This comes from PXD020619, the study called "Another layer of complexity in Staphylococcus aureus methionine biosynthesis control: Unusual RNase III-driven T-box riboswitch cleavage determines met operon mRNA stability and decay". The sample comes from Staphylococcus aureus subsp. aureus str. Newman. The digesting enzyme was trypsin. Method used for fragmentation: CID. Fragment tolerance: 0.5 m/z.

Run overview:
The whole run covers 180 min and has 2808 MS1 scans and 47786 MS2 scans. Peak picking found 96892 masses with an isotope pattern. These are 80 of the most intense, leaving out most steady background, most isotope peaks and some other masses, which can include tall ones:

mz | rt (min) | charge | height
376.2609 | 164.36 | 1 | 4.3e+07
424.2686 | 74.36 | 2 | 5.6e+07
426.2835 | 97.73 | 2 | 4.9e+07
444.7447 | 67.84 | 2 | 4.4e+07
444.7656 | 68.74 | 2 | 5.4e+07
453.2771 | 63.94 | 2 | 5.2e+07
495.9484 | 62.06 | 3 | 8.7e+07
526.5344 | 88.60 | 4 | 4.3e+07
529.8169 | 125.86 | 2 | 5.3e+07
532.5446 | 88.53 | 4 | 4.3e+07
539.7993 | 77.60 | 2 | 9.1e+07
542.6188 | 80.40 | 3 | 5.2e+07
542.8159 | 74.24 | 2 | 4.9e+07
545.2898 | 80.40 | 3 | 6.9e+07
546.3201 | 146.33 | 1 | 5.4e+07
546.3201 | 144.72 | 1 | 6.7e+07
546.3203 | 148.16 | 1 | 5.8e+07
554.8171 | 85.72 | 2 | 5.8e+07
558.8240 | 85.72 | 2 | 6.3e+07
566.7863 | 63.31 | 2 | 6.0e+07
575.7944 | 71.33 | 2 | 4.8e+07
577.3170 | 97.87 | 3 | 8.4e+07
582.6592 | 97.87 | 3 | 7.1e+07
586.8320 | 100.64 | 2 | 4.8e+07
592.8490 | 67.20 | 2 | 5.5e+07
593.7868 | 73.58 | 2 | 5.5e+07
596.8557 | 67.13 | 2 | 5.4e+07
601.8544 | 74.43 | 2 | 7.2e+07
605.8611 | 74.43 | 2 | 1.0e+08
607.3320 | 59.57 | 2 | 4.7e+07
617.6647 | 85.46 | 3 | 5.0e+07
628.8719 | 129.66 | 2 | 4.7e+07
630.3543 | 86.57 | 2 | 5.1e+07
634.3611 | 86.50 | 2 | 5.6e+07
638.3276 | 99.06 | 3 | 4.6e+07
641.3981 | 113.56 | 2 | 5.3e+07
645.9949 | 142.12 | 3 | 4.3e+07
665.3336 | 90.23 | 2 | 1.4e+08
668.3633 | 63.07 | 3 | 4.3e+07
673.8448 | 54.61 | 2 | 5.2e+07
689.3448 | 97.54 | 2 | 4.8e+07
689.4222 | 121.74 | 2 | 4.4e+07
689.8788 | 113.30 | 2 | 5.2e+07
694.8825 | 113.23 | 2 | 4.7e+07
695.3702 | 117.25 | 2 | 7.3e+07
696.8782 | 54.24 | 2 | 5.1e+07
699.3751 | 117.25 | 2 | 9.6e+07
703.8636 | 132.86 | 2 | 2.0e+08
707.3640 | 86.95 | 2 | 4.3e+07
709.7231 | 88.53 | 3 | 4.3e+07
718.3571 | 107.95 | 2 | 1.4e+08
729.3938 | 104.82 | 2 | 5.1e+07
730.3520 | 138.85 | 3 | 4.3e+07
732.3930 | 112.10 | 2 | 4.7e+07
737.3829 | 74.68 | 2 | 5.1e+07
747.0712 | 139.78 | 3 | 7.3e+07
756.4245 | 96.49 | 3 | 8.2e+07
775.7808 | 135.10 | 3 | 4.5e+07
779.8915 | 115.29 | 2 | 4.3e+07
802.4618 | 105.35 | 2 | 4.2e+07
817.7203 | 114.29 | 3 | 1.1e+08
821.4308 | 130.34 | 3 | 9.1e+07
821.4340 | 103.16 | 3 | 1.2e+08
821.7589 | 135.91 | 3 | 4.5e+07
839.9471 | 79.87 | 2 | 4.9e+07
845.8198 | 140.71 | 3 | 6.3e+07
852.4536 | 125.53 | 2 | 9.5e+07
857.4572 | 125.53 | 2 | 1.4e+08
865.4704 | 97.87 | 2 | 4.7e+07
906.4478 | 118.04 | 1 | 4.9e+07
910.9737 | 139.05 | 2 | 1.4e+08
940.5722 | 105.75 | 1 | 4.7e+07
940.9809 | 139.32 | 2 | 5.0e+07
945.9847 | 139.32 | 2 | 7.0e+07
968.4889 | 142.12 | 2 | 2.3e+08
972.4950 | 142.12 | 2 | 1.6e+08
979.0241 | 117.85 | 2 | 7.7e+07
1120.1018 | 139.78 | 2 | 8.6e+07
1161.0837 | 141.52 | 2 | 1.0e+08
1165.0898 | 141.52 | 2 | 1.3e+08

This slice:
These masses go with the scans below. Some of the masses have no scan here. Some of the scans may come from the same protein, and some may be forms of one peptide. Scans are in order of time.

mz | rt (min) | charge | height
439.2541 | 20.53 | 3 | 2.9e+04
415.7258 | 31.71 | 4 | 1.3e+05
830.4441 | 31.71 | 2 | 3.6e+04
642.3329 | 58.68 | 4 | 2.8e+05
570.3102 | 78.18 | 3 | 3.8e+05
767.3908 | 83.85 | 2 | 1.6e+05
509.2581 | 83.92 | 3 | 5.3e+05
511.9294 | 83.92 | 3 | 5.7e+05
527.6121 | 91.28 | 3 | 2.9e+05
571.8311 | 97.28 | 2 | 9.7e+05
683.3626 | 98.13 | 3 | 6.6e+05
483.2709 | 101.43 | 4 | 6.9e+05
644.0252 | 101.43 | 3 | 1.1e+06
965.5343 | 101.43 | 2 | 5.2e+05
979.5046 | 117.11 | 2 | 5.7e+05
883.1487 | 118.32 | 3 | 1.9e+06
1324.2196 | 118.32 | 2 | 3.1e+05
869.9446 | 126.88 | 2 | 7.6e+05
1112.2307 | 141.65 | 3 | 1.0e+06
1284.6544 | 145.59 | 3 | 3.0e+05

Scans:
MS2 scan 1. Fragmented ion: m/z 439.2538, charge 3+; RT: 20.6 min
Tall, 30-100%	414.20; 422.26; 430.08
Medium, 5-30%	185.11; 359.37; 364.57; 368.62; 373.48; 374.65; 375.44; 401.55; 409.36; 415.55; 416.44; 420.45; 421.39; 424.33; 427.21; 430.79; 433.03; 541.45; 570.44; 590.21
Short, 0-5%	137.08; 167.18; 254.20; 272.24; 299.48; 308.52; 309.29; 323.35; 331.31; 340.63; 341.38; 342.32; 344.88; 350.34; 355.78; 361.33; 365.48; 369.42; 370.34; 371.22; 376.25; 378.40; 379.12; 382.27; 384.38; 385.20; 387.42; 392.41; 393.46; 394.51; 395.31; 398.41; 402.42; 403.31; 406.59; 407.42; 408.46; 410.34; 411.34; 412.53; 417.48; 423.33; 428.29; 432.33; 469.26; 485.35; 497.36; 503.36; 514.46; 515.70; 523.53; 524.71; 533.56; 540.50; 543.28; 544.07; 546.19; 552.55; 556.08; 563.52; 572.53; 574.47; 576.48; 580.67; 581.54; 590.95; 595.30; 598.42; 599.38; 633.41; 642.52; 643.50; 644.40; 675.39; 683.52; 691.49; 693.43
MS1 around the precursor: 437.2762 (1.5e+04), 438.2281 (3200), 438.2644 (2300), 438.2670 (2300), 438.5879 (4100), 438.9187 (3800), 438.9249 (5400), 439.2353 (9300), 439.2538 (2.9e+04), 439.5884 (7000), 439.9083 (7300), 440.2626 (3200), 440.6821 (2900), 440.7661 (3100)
Annotated peaks:
b(7)^2: 424.33
y(10)^2: 590.21
b(5): 633.41
y(6): 683.52
Interpretation: K[Label:13C(6)15N(2)]MNDK[Label:13C(6)15N(2)]LTSVQK[Label:13C(6)15N(2)]
How sure: 50%
Not ruled out: anything else, 50%
Source protein: Uncharacterized protein (NWMN_1450, A0A0H3K8C7), if the peptide is right

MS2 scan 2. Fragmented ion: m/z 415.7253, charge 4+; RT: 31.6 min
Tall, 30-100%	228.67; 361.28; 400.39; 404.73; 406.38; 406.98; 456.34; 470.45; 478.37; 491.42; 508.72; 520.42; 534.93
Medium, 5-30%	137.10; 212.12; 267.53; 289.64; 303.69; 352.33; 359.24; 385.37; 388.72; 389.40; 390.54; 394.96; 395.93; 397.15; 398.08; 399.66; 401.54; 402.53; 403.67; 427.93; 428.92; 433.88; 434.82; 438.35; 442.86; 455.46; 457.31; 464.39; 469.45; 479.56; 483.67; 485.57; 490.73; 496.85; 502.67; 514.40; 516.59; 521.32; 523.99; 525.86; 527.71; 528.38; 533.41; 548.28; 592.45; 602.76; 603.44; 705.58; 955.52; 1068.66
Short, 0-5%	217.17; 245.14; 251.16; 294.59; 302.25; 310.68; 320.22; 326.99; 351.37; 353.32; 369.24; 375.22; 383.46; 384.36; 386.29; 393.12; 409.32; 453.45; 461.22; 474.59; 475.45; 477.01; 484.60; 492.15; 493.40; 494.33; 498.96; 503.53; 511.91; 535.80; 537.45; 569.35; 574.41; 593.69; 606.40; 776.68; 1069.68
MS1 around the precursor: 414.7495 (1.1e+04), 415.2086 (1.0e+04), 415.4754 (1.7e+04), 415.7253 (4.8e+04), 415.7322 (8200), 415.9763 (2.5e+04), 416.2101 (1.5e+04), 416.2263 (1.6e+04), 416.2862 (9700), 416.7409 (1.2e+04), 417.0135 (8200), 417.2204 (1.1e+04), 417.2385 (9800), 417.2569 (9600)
Annotated peaks:
y(1)-H2O: 137.10
y(2): 212.12
y(4)^2: 228.67
b(5)^2: 303.69
y(3): 359.24
b(6)^2: 361.28
y(7)^2: 388.72
y(10)^3: 398.08
b(10)^3: 402.53
y(4)-H2O: 438.35
b(7)^2: 442.86
y(4): 456.34
y(4) 13C: 457.31
b(4) or b(8)-H2O^2: 469.45
y(8)^2: 470.45
b(8)^2: 478.37
y(12)^3: 491.42
b(13)^3: 502.67
y(13)^3: 520.42
b(9)-H2O^2: 525.86
y(9)^2: 527.71
b(9)^2: 534.93
y(5): 592.45
b(10)^2: 602.76
b(5): 606.40
y(6): 705.58
y(7): 776.68
b(8): 955.52
b(9): 1068.66
b(9) 13C: 1069.68
Interpretation: TSNR[Label:13C(6)15N(4)]HDYALK[Label:13C(6)15N(2)]PFGK[Label:13C(6)15N(2)]
How sure: 99%
Not ruled out: n/a
Source protein: Phosphopentomutase (deoB, A6QDC3)

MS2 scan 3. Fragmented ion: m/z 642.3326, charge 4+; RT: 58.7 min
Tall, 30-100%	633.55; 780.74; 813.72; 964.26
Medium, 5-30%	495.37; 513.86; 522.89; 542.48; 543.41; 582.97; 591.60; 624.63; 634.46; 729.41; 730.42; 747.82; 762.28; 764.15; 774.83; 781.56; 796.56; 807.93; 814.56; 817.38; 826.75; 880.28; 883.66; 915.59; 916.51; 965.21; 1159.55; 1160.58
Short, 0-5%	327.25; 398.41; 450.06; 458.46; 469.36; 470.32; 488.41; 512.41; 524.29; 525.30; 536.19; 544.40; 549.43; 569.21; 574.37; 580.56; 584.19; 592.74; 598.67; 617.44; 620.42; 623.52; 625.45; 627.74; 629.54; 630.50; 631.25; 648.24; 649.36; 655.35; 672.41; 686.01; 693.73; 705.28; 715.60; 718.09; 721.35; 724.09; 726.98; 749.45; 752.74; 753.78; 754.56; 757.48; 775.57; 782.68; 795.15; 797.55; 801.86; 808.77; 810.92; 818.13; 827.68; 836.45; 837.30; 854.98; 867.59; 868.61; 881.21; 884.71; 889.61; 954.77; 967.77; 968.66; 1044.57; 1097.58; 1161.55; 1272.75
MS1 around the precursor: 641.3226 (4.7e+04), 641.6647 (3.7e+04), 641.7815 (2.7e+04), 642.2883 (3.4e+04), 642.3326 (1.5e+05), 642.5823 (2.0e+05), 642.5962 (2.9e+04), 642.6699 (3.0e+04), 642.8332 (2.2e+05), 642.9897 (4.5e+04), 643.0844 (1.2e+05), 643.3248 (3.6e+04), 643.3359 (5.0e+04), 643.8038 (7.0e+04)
Annotated peaks:
b(3): 327.25
b(4): 398.41
b(5): 512.41
b(12)^2: 591.60
y(5): 672.41
y(6): 729.41
y(6) 13C: 730.42
y(20)^3: 747.82
b(15)^2: 762.28
b(21)^3: 764.15
y(21)^3: 780.74
y(13)^2: 807.93
y(22)^3: 813.72
b(16)^2: 826.75
y(15)^2: 880.28
y(7) or y(16)^2: 915.59
y(17)^2: 964.26
y(8): 1044.57
y(9): 1159.55
y(9) 13C: 1160.58
y(10): 1272.75
Interpretation: KVVANKPASGTQIIDEWGEHQMK
How sure: 99%
Not ruled out: n/a
Source protein: Phosphopentomutase (deoB, A6QDC3)

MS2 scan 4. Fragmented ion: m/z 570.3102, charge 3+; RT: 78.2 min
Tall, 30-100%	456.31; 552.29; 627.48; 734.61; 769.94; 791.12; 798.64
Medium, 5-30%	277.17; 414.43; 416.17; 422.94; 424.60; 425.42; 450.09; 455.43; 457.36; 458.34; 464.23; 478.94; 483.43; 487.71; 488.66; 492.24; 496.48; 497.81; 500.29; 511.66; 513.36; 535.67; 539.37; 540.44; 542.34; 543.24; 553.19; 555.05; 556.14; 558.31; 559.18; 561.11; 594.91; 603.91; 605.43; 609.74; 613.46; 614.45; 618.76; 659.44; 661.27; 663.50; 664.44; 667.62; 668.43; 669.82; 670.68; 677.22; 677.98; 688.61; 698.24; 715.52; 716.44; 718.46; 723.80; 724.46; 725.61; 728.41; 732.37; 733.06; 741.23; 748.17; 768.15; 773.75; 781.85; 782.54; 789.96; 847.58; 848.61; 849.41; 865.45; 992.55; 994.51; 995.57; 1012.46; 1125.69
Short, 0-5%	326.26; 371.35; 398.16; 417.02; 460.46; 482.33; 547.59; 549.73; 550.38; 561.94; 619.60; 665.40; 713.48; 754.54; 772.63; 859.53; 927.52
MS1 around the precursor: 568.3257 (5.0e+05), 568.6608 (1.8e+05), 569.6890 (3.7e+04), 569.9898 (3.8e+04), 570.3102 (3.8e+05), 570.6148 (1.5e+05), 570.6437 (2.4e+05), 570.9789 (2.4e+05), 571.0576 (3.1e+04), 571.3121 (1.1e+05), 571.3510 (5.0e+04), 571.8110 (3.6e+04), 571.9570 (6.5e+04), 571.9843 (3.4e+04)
Annotated peaks:
b(3): 371.35
y(7)^2: 424.60
y(4): 456.31
y(4) 13C: 457.36
b(4)-H2O: 482.33
b(8)^2: 496.48
y(8)^2: 497.81
b(4): 500.29
y(10)^2: 605.43
b(10)^2: 627.48
y(11)^2: 669.82
b(6): 715.52
b(6) 13C: 716.44
y(6): 718.46
b(12)^2: 732.37
y(12)^2: 734.61
b(13)^2 or y(13)-H2O^2: 781.85
y(13)^2: 791.12
y(7): 847.58
y(8): 994.51
y(8) 13C: 995.57
Interpretation: KIEESKFEFDPLVK
How sure: 99%
Not ruled out: n/a
Source protein: Capsular polysaccharide synthesis enzyme CapG (capG, A0A0H3K5M7)

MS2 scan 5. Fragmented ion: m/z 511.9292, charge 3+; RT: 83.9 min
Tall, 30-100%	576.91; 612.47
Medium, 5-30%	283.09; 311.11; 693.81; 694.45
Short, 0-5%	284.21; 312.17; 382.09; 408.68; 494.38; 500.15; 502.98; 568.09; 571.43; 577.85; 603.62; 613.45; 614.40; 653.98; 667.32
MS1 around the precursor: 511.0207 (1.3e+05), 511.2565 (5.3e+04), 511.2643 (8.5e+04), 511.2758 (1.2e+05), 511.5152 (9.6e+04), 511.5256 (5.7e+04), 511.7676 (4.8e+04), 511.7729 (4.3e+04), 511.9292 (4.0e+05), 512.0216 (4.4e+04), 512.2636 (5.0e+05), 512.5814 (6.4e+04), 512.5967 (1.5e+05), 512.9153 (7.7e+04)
Annotated peaks:
a(2): 283.09
b(2): 311.11
b(3): 382.09
y(9)^2: 576.91
y(10)^2: 612.47
y(11)^2: 693.81
Interpretation: FYAPQFLNHFNK[Label:13C(6)15N(2)]
How sure: 90%
Not ruled out: n/a
Source protein: DUF4393 domain-containing protein (NWMN_0274, A0A0H3KFS4)

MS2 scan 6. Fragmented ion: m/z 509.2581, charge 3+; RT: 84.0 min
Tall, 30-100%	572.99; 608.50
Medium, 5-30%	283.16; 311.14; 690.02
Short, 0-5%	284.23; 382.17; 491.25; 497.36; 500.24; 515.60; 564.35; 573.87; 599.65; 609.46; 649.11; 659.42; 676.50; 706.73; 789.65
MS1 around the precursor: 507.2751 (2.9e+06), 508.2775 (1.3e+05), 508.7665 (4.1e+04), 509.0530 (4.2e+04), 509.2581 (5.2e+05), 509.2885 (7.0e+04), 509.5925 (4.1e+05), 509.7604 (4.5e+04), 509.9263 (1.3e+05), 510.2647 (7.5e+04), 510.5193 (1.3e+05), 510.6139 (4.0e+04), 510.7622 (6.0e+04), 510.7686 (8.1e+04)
Against scan 5, this peptide measures about 8.01 Da lighter. The peaks in common include that scan's b(2) and b(3). Moved by the same mass, divided by the ion's charge: scan 5's y(9)^2 to 572.99, y(10)^2 to 608.50, y(11)^2 to 690.02.
Annotated peaks:
a(2): 283.16
b(2): 311.14
b(3): 382.17
y(9)^2: 572.99
y(10)^2: 608.50
y(11)^2: 690.02
Interpretation: FYAPQFLNHFNK
How sure: 90%
Not ruled out: n/a
Source protein: DUF4393 domain-containing protein (NWMN_0274, A0A0H3KFS4)

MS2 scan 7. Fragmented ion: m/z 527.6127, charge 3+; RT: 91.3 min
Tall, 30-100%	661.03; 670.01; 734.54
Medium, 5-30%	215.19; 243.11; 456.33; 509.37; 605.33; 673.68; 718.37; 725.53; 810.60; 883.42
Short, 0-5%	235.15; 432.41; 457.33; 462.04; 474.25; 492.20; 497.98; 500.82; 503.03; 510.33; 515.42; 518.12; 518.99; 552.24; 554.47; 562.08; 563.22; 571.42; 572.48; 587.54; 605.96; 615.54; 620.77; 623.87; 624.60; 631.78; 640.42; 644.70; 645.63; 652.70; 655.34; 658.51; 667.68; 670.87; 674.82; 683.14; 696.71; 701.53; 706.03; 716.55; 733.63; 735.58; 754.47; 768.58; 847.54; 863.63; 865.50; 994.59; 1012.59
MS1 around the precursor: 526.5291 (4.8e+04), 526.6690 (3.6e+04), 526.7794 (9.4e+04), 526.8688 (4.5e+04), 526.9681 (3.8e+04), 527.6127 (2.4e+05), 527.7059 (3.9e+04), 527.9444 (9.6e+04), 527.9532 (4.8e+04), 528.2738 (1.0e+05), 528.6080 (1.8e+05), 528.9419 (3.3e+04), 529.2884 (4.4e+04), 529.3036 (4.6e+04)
Relative to scan 4, this peptide measures about 128.09 Da lighter. Recurring here: scan 4's y(4), y(6), y(8), y(10)^2, y(11)^2 and y(12)^2. Shifted by that mass, divided by the ion's charge: scan 4's b(3) to 243.11 (b(2) here), b(10)^2 to 563.22 (b(9)^2 here).
Annotated peaks:
a(2): 215.19
b(2): 243.11
y(4): 456.33
y(4) 13C: 457.33
b(9)^2: 563.22
y(10)^2: 605.33
y(11)-H2O^2: 661.03
y(11)^2: 670.01
y(6): 718.37
y(12)-H2O^2: 725.53
y(12)^2: 734.54
y(8): 994.59
Interpretation: IEESKFEFDPLVK
How sure: 99%
Not ruled out: n/a
Source protein: Capsular polysaccharide synthesis enzyme CapG (capG, A0A0H3K5M7)

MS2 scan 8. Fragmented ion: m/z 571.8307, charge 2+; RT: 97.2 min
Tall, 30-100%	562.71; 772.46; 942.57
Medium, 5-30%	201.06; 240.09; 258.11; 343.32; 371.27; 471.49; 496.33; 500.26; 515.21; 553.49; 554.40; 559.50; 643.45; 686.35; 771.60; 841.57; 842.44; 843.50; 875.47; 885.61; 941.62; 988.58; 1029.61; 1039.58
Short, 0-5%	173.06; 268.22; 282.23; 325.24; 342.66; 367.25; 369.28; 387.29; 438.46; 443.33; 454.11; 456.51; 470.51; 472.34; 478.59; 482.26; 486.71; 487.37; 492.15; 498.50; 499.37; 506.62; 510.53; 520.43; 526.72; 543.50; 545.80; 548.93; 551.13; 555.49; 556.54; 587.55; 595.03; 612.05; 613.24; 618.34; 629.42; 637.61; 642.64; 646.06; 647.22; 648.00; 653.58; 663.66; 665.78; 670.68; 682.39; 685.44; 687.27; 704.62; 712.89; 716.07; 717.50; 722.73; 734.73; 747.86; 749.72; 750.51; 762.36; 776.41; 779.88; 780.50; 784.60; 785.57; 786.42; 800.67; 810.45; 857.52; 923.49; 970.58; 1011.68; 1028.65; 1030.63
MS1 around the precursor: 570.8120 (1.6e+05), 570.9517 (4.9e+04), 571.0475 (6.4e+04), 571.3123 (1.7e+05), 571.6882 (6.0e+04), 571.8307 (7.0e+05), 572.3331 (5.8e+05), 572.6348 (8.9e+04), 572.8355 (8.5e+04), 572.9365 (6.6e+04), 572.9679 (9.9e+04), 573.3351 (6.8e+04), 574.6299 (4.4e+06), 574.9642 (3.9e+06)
Annotated peaks:
a(2): 173.06
b(2): 201.06
b(3)-H2O: 240.09
b(3): 258.11
y(2): 268.22
a(4): 343.32
y(3): 367.25
b(4): 371.27
y(7)^2: 443.33
b(5)-H2O: 482.26
y(4): 496.33
b(5): 500.26
y(9)^2: 515.21
parent-H2O^2: 562.71
b(6)-H2O: 629.42
y(5): 643.45
y(6): 772.46
b(8): 875.47
y(7): 885.61
y(8): 942.57
b(9): 988.58
y(9)-H2O: 1011.68
y(9): 1029.61
y(9) 13C: 1030.63
Interpretation: LSGIEFEVLK[Label:13C(6)15N(2)]
How sure: 99%
Not ruled out: n/a
Source protein: DUF4393 domain-containing protein (NWMN_0274, A0A0H3KFS4)

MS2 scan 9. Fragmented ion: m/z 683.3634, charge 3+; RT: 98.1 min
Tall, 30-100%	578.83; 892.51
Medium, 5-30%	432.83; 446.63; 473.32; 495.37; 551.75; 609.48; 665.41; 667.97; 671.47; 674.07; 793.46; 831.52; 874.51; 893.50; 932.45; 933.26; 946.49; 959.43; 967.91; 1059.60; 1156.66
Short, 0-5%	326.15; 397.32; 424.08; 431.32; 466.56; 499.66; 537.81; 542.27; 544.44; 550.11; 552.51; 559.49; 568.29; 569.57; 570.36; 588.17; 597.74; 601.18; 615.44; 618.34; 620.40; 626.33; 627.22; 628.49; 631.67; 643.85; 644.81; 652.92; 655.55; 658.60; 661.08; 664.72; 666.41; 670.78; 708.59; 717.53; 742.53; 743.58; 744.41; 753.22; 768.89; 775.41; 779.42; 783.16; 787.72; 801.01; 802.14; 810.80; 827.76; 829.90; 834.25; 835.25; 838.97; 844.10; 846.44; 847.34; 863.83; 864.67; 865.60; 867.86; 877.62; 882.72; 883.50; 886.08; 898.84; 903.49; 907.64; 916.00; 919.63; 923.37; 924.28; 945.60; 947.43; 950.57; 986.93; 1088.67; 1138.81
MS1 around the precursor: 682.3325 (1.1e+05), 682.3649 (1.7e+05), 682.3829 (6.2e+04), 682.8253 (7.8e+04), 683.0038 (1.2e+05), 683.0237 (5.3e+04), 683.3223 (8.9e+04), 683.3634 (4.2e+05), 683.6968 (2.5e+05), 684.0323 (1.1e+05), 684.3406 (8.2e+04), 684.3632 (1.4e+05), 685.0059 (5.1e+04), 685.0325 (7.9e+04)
Annotated peaks:
y(3): 431.32
b(8)^2: 446.63
b(9)^2: 495.37
y(4): 544.44
y(10)^2: 578.83
y(5): 615.44
b(6): 665.41
b(6) 13C: 666.41
y(6): 744.41
b(7): 793.46
y(7): 831.52
b(8): 892.51
b(8) 13C: 893.50
y(16)^2: 932.45
y(8): 946.49
y(17)^2: 967.91
y(9): 1059.60
y(10): 1156.66
Interpretation: LAEIHTQVPIDSEALFEK[Label:13C(6)15N(2)]
How sure: 99%
Not ruled out: n/a
Source protein: 5'-3' exonuclease (NWMN_1350, A0A0H3K8J5)

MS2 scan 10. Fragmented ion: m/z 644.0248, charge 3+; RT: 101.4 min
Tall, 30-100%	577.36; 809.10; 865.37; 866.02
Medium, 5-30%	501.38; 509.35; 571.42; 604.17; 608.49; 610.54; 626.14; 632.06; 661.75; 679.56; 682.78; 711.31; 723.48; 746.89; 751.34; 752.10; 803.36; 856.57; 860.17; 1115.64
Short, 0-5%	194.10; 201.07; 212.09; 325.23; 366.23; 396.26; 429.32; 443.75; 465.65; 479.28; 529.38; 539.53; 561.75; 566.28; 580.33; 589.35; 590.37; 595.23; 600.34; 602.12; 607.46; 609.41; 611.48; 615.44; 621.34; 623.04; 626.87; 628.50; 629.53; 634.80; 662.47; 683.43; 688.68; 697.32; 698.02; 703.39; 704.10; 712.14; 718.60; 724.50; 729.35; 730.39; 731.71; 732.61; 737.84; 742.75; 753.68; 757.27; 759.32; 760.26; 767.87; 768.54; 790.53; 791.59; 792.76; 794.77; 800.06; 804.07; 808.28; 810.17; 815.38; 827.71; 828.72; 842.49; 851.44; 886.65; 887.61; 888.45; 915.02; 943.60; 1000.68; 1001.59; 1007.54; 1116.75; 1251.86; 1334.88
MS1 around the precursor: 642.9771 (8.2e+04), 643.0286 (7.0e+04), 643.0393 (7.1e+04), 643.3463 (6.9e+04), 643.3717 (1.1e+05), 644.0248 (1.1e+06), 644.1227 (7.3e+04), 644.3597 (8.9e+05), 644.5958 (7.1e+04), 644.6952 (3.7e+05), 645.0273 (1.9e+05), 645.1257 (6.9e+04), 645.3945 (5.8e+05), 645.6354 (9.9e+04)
Annotated peaks:
b(2): 201.07
y(2): 212.09
y(3): 325.23
y(4): 396.26
y(5): 509.35
b(5): 566.28
y(16)^3: 577.36
y(6): 608.49
y(6) 13C: 609.41
y(12)^2: 626.14
b(12)^2: 661.75
b(6): 679.56
b(13)^2: 711.31
y(7): 723.48
y(7) 13C: 724.50
y(14)^2: 751.34
y(15)^2: 809.10
y(16)-H2O^2: 856.57
b(16)^2: 860.17
y(16)^2: 865.37
y(8): 886.65
y(8) 13C: 887.61
y(17)^2: 915.02
y(9): 943.60
y(10): 1000.68
y(10) 13C: 1001.59
y(11): 1115.64
y(11) 13C: 1116.75
y(12): 1251.86
Interpretation: TVLDHLK[Label:13C(6)15N(2)]DGGYDVIAIGK[Label:13C(6)15N(2)]
How sure: 99%
Not ruled out: n/a
Source protein: Phosphopentomutase (deoB, A6QDC3)

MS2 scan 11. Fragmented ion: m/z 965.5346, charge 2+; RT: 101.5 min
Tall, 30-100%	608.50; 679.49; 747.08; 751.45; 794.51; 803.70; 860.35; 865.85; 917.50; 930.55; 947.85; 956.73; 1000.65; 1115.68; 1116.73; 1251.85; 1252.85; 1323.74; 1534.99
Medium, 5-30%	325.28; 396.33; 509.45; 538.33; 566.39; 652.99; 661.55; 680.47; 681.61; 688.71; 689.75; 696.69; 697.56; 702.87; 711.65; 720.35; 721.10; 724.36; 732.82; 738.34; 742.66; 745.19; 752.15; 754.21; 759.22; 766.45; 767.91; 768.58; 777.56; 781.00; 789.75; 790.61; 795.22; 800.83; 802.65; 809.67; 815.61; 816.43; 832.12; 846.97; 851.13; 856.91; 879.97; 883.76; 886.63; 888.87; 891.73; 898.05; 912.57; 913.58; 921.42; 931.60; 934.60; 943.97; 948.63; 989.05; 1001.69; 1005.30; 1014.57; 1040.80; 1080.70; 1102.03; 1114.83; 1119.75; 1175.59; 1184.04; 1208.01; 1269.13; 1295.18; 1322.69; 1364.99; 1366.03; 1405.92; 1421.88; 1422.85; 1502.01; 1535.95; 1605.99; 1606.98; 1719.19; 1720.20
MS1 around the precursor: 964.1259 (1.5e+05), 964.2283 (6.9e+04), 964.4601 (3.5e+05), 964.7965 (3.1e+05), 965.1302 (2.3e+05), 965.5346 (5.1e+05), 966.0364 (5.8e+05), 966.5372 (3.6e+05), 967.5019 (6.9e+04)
Same neutral mass as scan 10, in a different charge state and at about the same time. Shared peaks include scan 10's y(5), y(6), y(8), y(10), y(11), y(12), y(14)^2 and y(16)^2.
Annotated peaks:
y(3): 325.28
y(4): 396.33
y(5): 509.45
a(5): 538.33
b(5): 566.39
y(6): 608.50
b(6)-H2O: 661.55
b(6): 679.49
b(6) 13C: 680.47
y(14)^2: 751.45
b(15)^2: 803.70
b(7): 815.61
b(7) 13C: 816.43
b(16)^2: 860.35
y(16)^2: 865.85
y(8): 886.63
b(8)-H2O: 912.57
b(8): 930.55
b(8) 13C: 931.60
parent-H2O^2: 956.73
y(10): 1000.65
y(10) 13C: 1001.69
y(11): 1115.68
y(11) 13C: 1116.73
y(12): 1251.85
y(12) 13C: 1252.85
b(12): 1322.69
y(13): 1364.99
y(13) 13C: 1366.03
b(13): 1421.88
b(13) 13C: 1422.85
y(14): 1502.01
b(14): 1534.99
b(14) 13C: 1535.95
b(15): 1605.99
b(15) 13C: 1606.98
Interpretation: TVLDHLK[Label:13C(6)15N(2)]DGGYDVIAIGK[Label:13C(6)15N(2)]
How sure: 99%
Not ruled out: n/a
Source protein: Phosphopentomutase (deoB, A6QDC3)

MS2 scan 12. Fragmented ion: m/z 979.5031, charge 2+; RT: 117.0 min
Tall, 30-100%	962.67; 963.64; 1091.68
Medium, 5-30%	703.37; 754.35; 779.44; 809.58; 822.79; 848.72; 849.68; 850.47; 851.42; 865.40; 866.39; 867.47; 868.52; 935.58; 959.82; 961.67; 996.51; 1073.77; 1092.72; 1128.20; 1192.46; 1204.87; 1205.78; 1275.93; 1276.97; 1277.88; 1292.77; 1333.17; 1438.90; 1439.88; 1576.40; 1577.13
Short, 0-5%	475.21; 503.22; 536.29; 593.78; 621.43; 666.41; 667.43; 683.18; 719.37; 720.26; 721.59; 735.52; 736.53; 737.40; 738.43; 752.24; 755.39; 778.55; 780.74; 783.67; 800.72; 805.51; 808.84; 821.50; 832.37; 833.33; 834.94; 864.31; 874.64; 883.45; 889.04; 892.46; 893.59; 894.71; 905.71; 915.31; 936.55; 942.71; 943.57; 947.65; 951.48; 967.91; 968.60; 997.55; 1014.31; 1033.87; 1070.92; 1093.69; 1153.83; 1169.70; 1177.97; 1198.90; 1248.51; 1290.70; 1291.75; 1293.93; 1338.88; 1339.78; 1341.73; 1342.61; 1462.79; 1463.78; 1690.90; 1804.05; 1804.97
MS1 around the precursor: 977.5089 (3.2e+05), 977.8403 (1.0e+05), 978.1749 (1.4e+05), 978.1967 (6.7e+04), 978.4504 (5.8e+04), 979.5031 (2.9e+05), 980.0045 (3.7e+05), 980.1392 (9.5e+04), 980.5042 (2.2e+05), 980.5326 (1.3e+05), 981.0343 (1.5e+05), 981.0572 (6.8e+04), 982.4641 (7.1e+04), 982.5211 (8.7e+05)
Annotated peaks:
b(4)-NH3: 503.22
b(5)-NH3: 666.41
b(6): 754.35
b(6) 13C: 755.39
b(7)-NH3: 850.47
b(7): 867.47
y(8): 962.67
y(8) 13C: 963.64
b(8): 996.51
b(8) 13C: 997.55
y(9)-H2O: 1073.77
y(9): 1091.68
y(9) 13C: 1092.72
y(10): 1204.87
y(10) 13C: 1205.78
y(11): 1275.93
y(11) 13C: 1276.97
y(12): 1438.90
y(12) 13C: 1439.88
b(12): 1462.79
b(12) 13C: 1463.78
b(14): 1690.90
b(15): 1804.05
b(15) 13C: 1804.97
Interpretation: FNEEYALEPQQLIDIK[Label:13C(6)15N(2)]
How sure: 99%
Not ruled out: n/a
Source protein: 5'-3' exonuclease (NWMN_1350, A0A0H3K8J5)

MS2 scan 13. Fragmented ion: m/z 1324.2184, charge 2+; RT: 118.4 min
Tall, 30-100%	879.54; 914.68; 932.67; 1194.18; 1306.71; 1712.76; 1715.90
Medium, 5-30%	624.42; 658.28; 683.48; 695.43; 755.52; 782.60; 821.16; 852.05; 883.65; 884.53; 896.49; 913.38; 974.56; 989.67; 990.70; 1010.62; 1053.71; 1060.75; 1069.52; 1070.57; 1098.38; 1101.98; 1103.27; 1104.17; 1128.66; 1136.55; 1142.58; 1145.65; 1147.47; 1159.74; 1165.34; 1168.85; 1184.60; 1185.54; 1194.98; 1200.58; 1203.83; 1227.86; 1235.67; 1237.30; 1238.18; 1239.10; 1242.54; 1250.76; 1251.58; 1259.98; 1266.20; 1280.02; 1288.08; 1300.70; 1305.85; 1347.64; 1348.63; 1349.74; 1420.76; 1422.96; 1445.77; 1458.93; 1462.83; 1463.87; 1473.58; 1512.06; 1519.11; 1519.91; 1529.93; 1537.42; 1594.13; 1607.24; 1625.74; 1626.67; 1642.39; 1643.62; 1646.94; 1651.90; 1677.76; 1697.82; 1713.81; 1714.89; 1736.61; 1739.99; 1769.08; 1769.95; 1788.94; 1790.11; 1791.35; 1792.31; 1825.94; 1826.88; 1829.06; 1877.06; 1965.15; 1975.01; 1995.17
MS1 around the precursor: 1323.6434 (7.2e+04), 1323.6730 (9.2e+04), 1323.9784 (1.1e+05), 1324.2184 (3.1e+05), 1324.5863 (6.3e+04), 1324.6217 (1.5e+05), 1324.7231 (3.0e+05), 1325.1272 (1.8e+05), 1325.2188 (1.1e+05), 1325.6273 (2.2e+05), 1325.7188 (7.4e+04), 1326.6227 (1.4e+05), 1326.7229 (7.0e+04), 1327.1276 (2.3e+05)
Annotated peaks:
b(7): 683.48
y(6): 782.60
b(16)^2: 821.16
y(7): 879.54
b(9)-H2O: 914.68
b(9): 932.67
b(11): 1128.66
y(9): 1136.55
b(12): 1227.86
y(10): 1235.67
y(11): 1306.71
y(12): 1420.76
b(15): 1512.06
y(13): 1519.91
y(15)-H2O: 1697.82
y(15): 1715.90
b(17): 1769.08
b(17) 13C: 1769.95
y(16): 1829.06
y(17): 1965.15
b(19): 1995.17
Interpretation: LGLGNIDK[Label:13C(6)15N(2)]LPVVNAVEQPEAYYTK[Label:13C(6)15N(2)]
How sure: 99%
Not ruled out: n/a
Source protein: Phosphopentomutase (deoB, A6QDC3)

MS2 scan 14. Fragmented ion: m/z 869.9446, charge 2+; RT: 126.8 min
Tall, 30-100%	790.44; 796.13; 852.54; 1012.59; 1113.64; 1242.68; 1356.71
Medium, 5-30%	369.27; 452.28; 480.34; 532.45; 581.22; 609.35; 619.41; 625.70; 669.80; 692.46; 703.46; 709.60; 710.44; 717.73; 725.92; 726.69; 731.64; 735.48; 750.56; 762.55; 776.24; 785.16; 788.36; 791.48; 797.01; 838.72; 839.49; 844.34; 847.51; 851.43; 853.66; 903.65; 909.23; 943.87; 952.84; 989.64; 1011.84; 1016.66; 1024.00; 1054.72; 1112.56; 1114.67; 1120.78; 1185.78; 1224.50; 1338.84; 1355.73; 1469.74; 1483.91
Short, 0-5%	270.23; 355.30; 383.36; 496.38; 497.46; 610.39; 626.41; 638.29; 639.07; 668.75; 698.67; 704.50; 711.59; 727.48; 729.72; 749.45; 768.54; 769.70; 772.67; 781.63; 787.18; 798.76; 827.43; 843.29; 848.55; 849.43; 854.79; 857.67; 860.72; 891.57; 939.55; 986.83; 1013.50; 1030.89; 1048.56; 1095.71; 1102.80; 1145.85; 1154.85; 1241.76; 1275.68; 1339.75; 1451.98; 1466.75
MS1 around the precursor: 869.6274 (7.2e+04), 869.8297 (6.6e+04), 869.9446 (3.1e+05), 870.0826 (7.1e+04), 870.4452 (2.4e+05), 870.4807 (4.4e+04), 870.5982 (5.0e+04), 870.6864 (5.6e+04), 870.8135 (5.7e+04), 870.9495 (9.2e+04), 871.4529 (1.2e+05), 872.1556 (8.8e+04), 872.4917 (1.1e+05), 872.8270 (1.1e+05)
Annotated peaks:
b(3): 270.23
a(4): 355.30
y(3): 369.27
b(4): 383.36
b(5)-NH3: 480.34
b(5): 497.46
y(4): 532.45
b(6)-NH3: 609.35
b(6)-NH3 13C: 610.39
y(5): 619.41
b(6): 626.41
b(7)-NH3: 710.44
b(7)-NH3 13C: 711.59
y(12)^2: 735.48
y(6): 750.56
y(13)^2: 785.16
y(7)-H2O: 847.51
b(9): 989.64
y(8): 1012.59
y(8) 13C: 1013.50
y(9)-H2O: 1095.71
y(9): 1113.64
y(9) 13C: 1114.67
b(10): 1120.78
y(10): 1242.68
y(11): 1356.71
b(13)-NH3: 1466.75
y(12): 1469.74
b(13): 1483.91
Interpretation: LGVLNETFDMSYLTK[Label:13C(6)15N(2)]
How sure: 99%
Not ruled out: n/a
Source protein: DUF4393 domain-containing protein (NWMN_0274, A0A0H3KFS4)

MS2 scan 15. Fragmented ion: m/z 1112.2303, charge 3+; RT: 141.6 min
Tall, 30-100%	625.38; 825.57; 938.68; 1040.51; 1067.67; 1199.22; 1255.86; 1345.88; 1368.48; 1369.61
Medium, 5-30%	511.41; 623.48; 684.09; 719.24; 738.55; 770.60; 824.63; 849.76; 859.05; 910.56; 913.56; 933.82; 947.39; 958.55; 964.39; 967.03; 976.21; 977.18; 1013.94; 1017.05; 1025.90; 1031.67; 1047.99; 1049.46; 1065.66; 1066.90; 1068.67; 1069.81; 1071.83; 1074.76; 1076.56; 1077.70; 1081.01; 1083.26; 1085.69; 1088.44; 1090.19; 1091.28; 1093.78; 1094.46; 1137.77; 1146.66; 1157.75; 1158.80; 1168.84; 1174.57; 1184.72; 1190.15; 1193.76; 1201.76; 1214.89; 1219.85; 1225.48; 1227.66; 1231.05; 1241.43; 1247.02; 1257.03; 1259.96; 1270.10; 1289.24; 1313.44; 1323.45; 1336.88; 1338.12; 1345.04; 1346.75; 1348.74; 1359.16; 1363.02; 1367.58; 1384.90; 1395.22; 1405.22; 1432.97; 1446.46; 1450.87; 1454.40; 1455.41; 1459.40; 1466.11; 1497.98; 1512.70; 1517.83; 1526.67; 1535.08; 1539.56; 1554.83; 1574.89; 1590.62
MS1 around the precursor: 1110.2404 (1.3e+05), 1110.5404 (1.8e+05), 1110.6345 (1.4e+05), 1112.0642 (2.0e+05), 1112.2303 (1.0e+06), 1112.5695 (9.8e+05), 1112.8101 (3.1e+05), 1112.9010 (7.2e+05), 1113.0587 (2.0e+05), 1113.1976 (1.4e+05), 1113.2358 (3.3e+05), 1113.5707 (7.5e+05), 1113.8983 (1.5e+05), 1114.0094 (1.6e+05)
Annotated peaks:
y(4): 511.41
y(5): 625.38
y(6): 738.55
y(7): 825.57
y(8): 938.68
b(18)^2: 976.21
b(19)^2: 1040.51
y(9): 1067.67
y(9) 13C: 1068.67
y(20)^2: 1137.77
a(11): 1146.66
y(10): 1168.84
b(11): 1174.57
b(22)^2: 1199.22
y(11) or b(23)^2: 1255.86
y(24)^2: 1345.88
y(12): 1384.90
y(26)^2: 1459.40
y(13): 1497.98
Interpretation: NDGMNISDTLIK[Label:13C(6)15N(2)]DSPLDIESTEISINNLVR[Label:13C(6)15N(4)]
How sure: 99%
Not ruled out: n/a
Source protein: DUF4393 domain-containing protein (NWMN_0274, A0A0H3KFS4)

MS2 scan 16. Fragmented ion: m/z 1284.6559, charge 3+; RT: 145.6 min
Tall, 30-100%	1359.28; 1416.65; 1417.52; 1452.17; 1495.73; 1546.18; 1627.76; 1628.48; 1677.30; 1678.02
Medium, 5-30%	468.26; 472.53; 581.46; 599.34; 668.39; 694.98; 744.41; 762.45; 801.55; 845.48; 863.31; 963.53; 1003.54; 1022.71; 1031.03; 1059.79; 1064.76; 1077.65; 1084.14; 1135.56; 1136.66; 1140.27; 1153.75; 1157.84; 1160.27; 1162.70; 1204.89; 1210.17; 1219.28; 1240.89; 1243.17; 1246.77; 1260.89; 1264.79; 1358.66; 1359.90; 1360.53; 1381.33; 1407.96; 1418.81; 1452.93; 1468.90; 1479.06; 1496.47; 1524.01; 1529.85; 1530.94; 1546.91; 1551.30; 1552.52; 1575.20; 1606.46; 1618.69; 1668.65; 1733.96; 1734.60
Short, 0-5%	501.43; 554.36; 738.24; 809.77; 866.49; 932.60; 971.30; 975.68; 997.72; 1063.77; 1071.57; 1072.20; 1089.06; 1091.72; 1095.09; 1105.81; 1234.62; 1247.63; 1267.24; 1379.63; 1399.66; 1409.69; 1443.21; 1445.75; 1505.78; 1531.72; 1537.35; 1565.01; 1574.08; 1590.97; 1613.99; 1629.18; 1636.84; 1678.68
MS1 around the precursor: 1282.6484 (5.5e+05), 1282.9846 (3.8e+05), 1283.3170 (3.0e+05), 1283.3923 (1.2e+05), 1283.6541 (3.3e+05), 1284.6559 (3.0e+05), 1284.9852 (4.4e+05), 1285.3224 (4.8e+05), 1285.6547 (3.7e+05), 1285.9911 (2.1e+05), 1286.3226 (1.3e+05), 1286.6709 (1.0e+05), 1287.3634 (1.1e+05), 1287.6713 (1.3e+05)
Annotated peaks:
b(6): 599.34
b(7)-H2O: 744.41
b(7): 762.45
b(8)-H2O: 845.48
b(8): 863.31
y(8): 1077.65
b(21)^2: 1105.81
b(11): 1136.66
y(19)^2: 1140.27
y(21)^2: 1260.89
b(24)^2: 1267.24
y(23)^2: 1358.66
y(11): 1416.65
y(11) 13C: 1417.52
b(14): 1445.75
y(25)^2: 1452.17
y(26)^2: 1495.73
y(12): 1529.85
y(12) 13C: 1530.94
y(27)^2: 1546.18
b(29)^2: 1590.97
y(28)-H2O^2 or y(28)-NH3^2: 1618.69
y(28)^2: 1627.76
y(29)^2: 1677.30
Interpretation: TGDLIVYTSADPVLQIAAHEDIIPLEELYDIC[Carbamidomethyl]EK[Label:13C(6)15N(2)]
How sure: 90%
Not ruled out: n/a
Source protein: Phosphopentomutase (deoB, A6QDC3)

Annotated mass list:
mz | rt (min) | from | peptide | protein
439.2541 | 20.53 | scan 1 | K[Label:13C(6)15N(2)]MNDK[Label:13C(6)15N(2)]LTSVQK[Label:13C(6)15N(2)] (uncertain) | Uncharacterized protein (A0A0H3K8C7), if the peptide is right
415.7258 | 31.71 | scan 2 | TSNR[Label:13C(6)15N(4)]HDYALK[Label:13C(6)15N(2)]PFGK[Label:13C(6)15N(2)] | deoB
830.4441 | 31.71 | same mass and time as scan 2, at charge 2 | TSNR[Label:13C(6)15N(4)]HDYALK[Label:13C(6)15N(2)]PFGK[Label:13C(6)15N(2)] | deoB
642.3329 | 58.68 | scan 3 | KVVANKPASGTQIIDEWGEHQMK | deoB
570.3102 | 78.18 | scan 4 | KIEESKFEFDPLVK | capG
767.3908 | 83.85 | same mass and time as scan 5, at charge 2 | FYAPQFLNHFNK[Label:13C(6)15N(2)] | DUF4393 domain-containing protein (A0A0H3KFS4)
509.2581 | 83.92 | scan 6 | FYAPQFLNHFNK | DUF4393 domain-containing protein (A0A0H3KFS4)
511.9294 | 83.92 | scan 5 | FYAPQFLNHFNK[Label:13C(6)15N(2)] | DUF4393 domain-containing protein (A0A0H3KFS4)
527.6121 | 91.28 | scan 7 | IEESKFEFDPLVK | capG
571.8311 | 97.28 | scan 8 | LSGIEFEVLK[Label:13C(6)15N(2)] | DUF4393 domain-containing protein (A0A0H3KFS4)
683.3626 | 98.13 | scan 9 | LAEIHTQVPIDSEALFEK[Label:13C(6)15N(2)] | 5'-3' exonuclease (A0A0H3K8J5)
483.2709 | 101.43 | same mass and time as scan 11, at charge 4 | TVLDHLK[Label:13C(6)15N(2)]DGGYDVIAIGK[Label:13C(6)15N(2)] | deoB
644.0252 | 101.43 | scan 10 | TVLDHLK[Label:13C(6)15N(2)]DGGYDVIAIGK[Label:13C(6)15N(2)] | deoB
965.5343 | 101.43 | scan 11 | TVLDHLK[Label:13C(6)15N(2)]DGGYDVIAIGK[Label:13C(6)15N(2)] | deoB
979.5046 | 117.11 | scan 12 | FNEEYALEPQQLIDIK[Label:13C(6)15N(2)] | 5'-3' exonuclease (A0A0H3K8J5)
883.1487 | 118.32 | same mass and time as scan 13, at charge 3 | LGLGNIDK[Label:13C(6)15N(2)]LPVVNAVEQPEAYYTK[Label:13C(6)15N(2)] | deoB
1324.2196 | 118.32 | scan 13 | LGLGNIDK[Label:13C(6)15N(2)]LPVVNAVEQPEAYYTK[Label:13C(6)15N(2)] | deoB
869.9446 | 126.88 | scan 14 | LGVLNETFDMSYLTK[Label:13C(6)15N(2)] | DUF4393 domain-containing protein (A0A0H3KFS4)
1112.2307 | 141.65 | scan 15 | NDGMNISDTLIK[Label:13C(6)15N(2)]DSPLDIESTEISINNLVR[Label:13C(6)15N(4)] | DUF4393 domain-containing protein (A0A0H3KFS4)
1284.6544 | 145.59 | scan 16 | TGDLIVYTSADPVLQIAAHEDIIPLEELYDIC[Carbamidomethyl]EK[Label:13C(6)15N(2)] | deoB

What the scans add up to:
- Scans 2, 3, 10, 11, 13 and 16: 5 peptides of Phosphopentomutase (deoB, A6QDC3). These scans cover residues 52-75, 123-179 and 209-240 of its 392 residues.
- Scans 4 and 7: 2 peptides of Capsular polysaccharide synthesis enzyme CapG (capG, A0A0H3K5M7). These scans cover residues 245-258 of its 374 residues.
- Scans 5, 6, 8, 14 and 15: 4 peptides of DUF4393 domain-containing protein (NWMN_0274, A0A0H3KFS4). These scans cover residues 154-198, 205-216 and 246-255 of its 285 residues.
- Scans 9 and 12: 2 peptides of 5'-3' exonuclease (NWMN_1350, A0A0H3K8J5). These scans cover residues 168-183 and 245-262 of its 292 residues.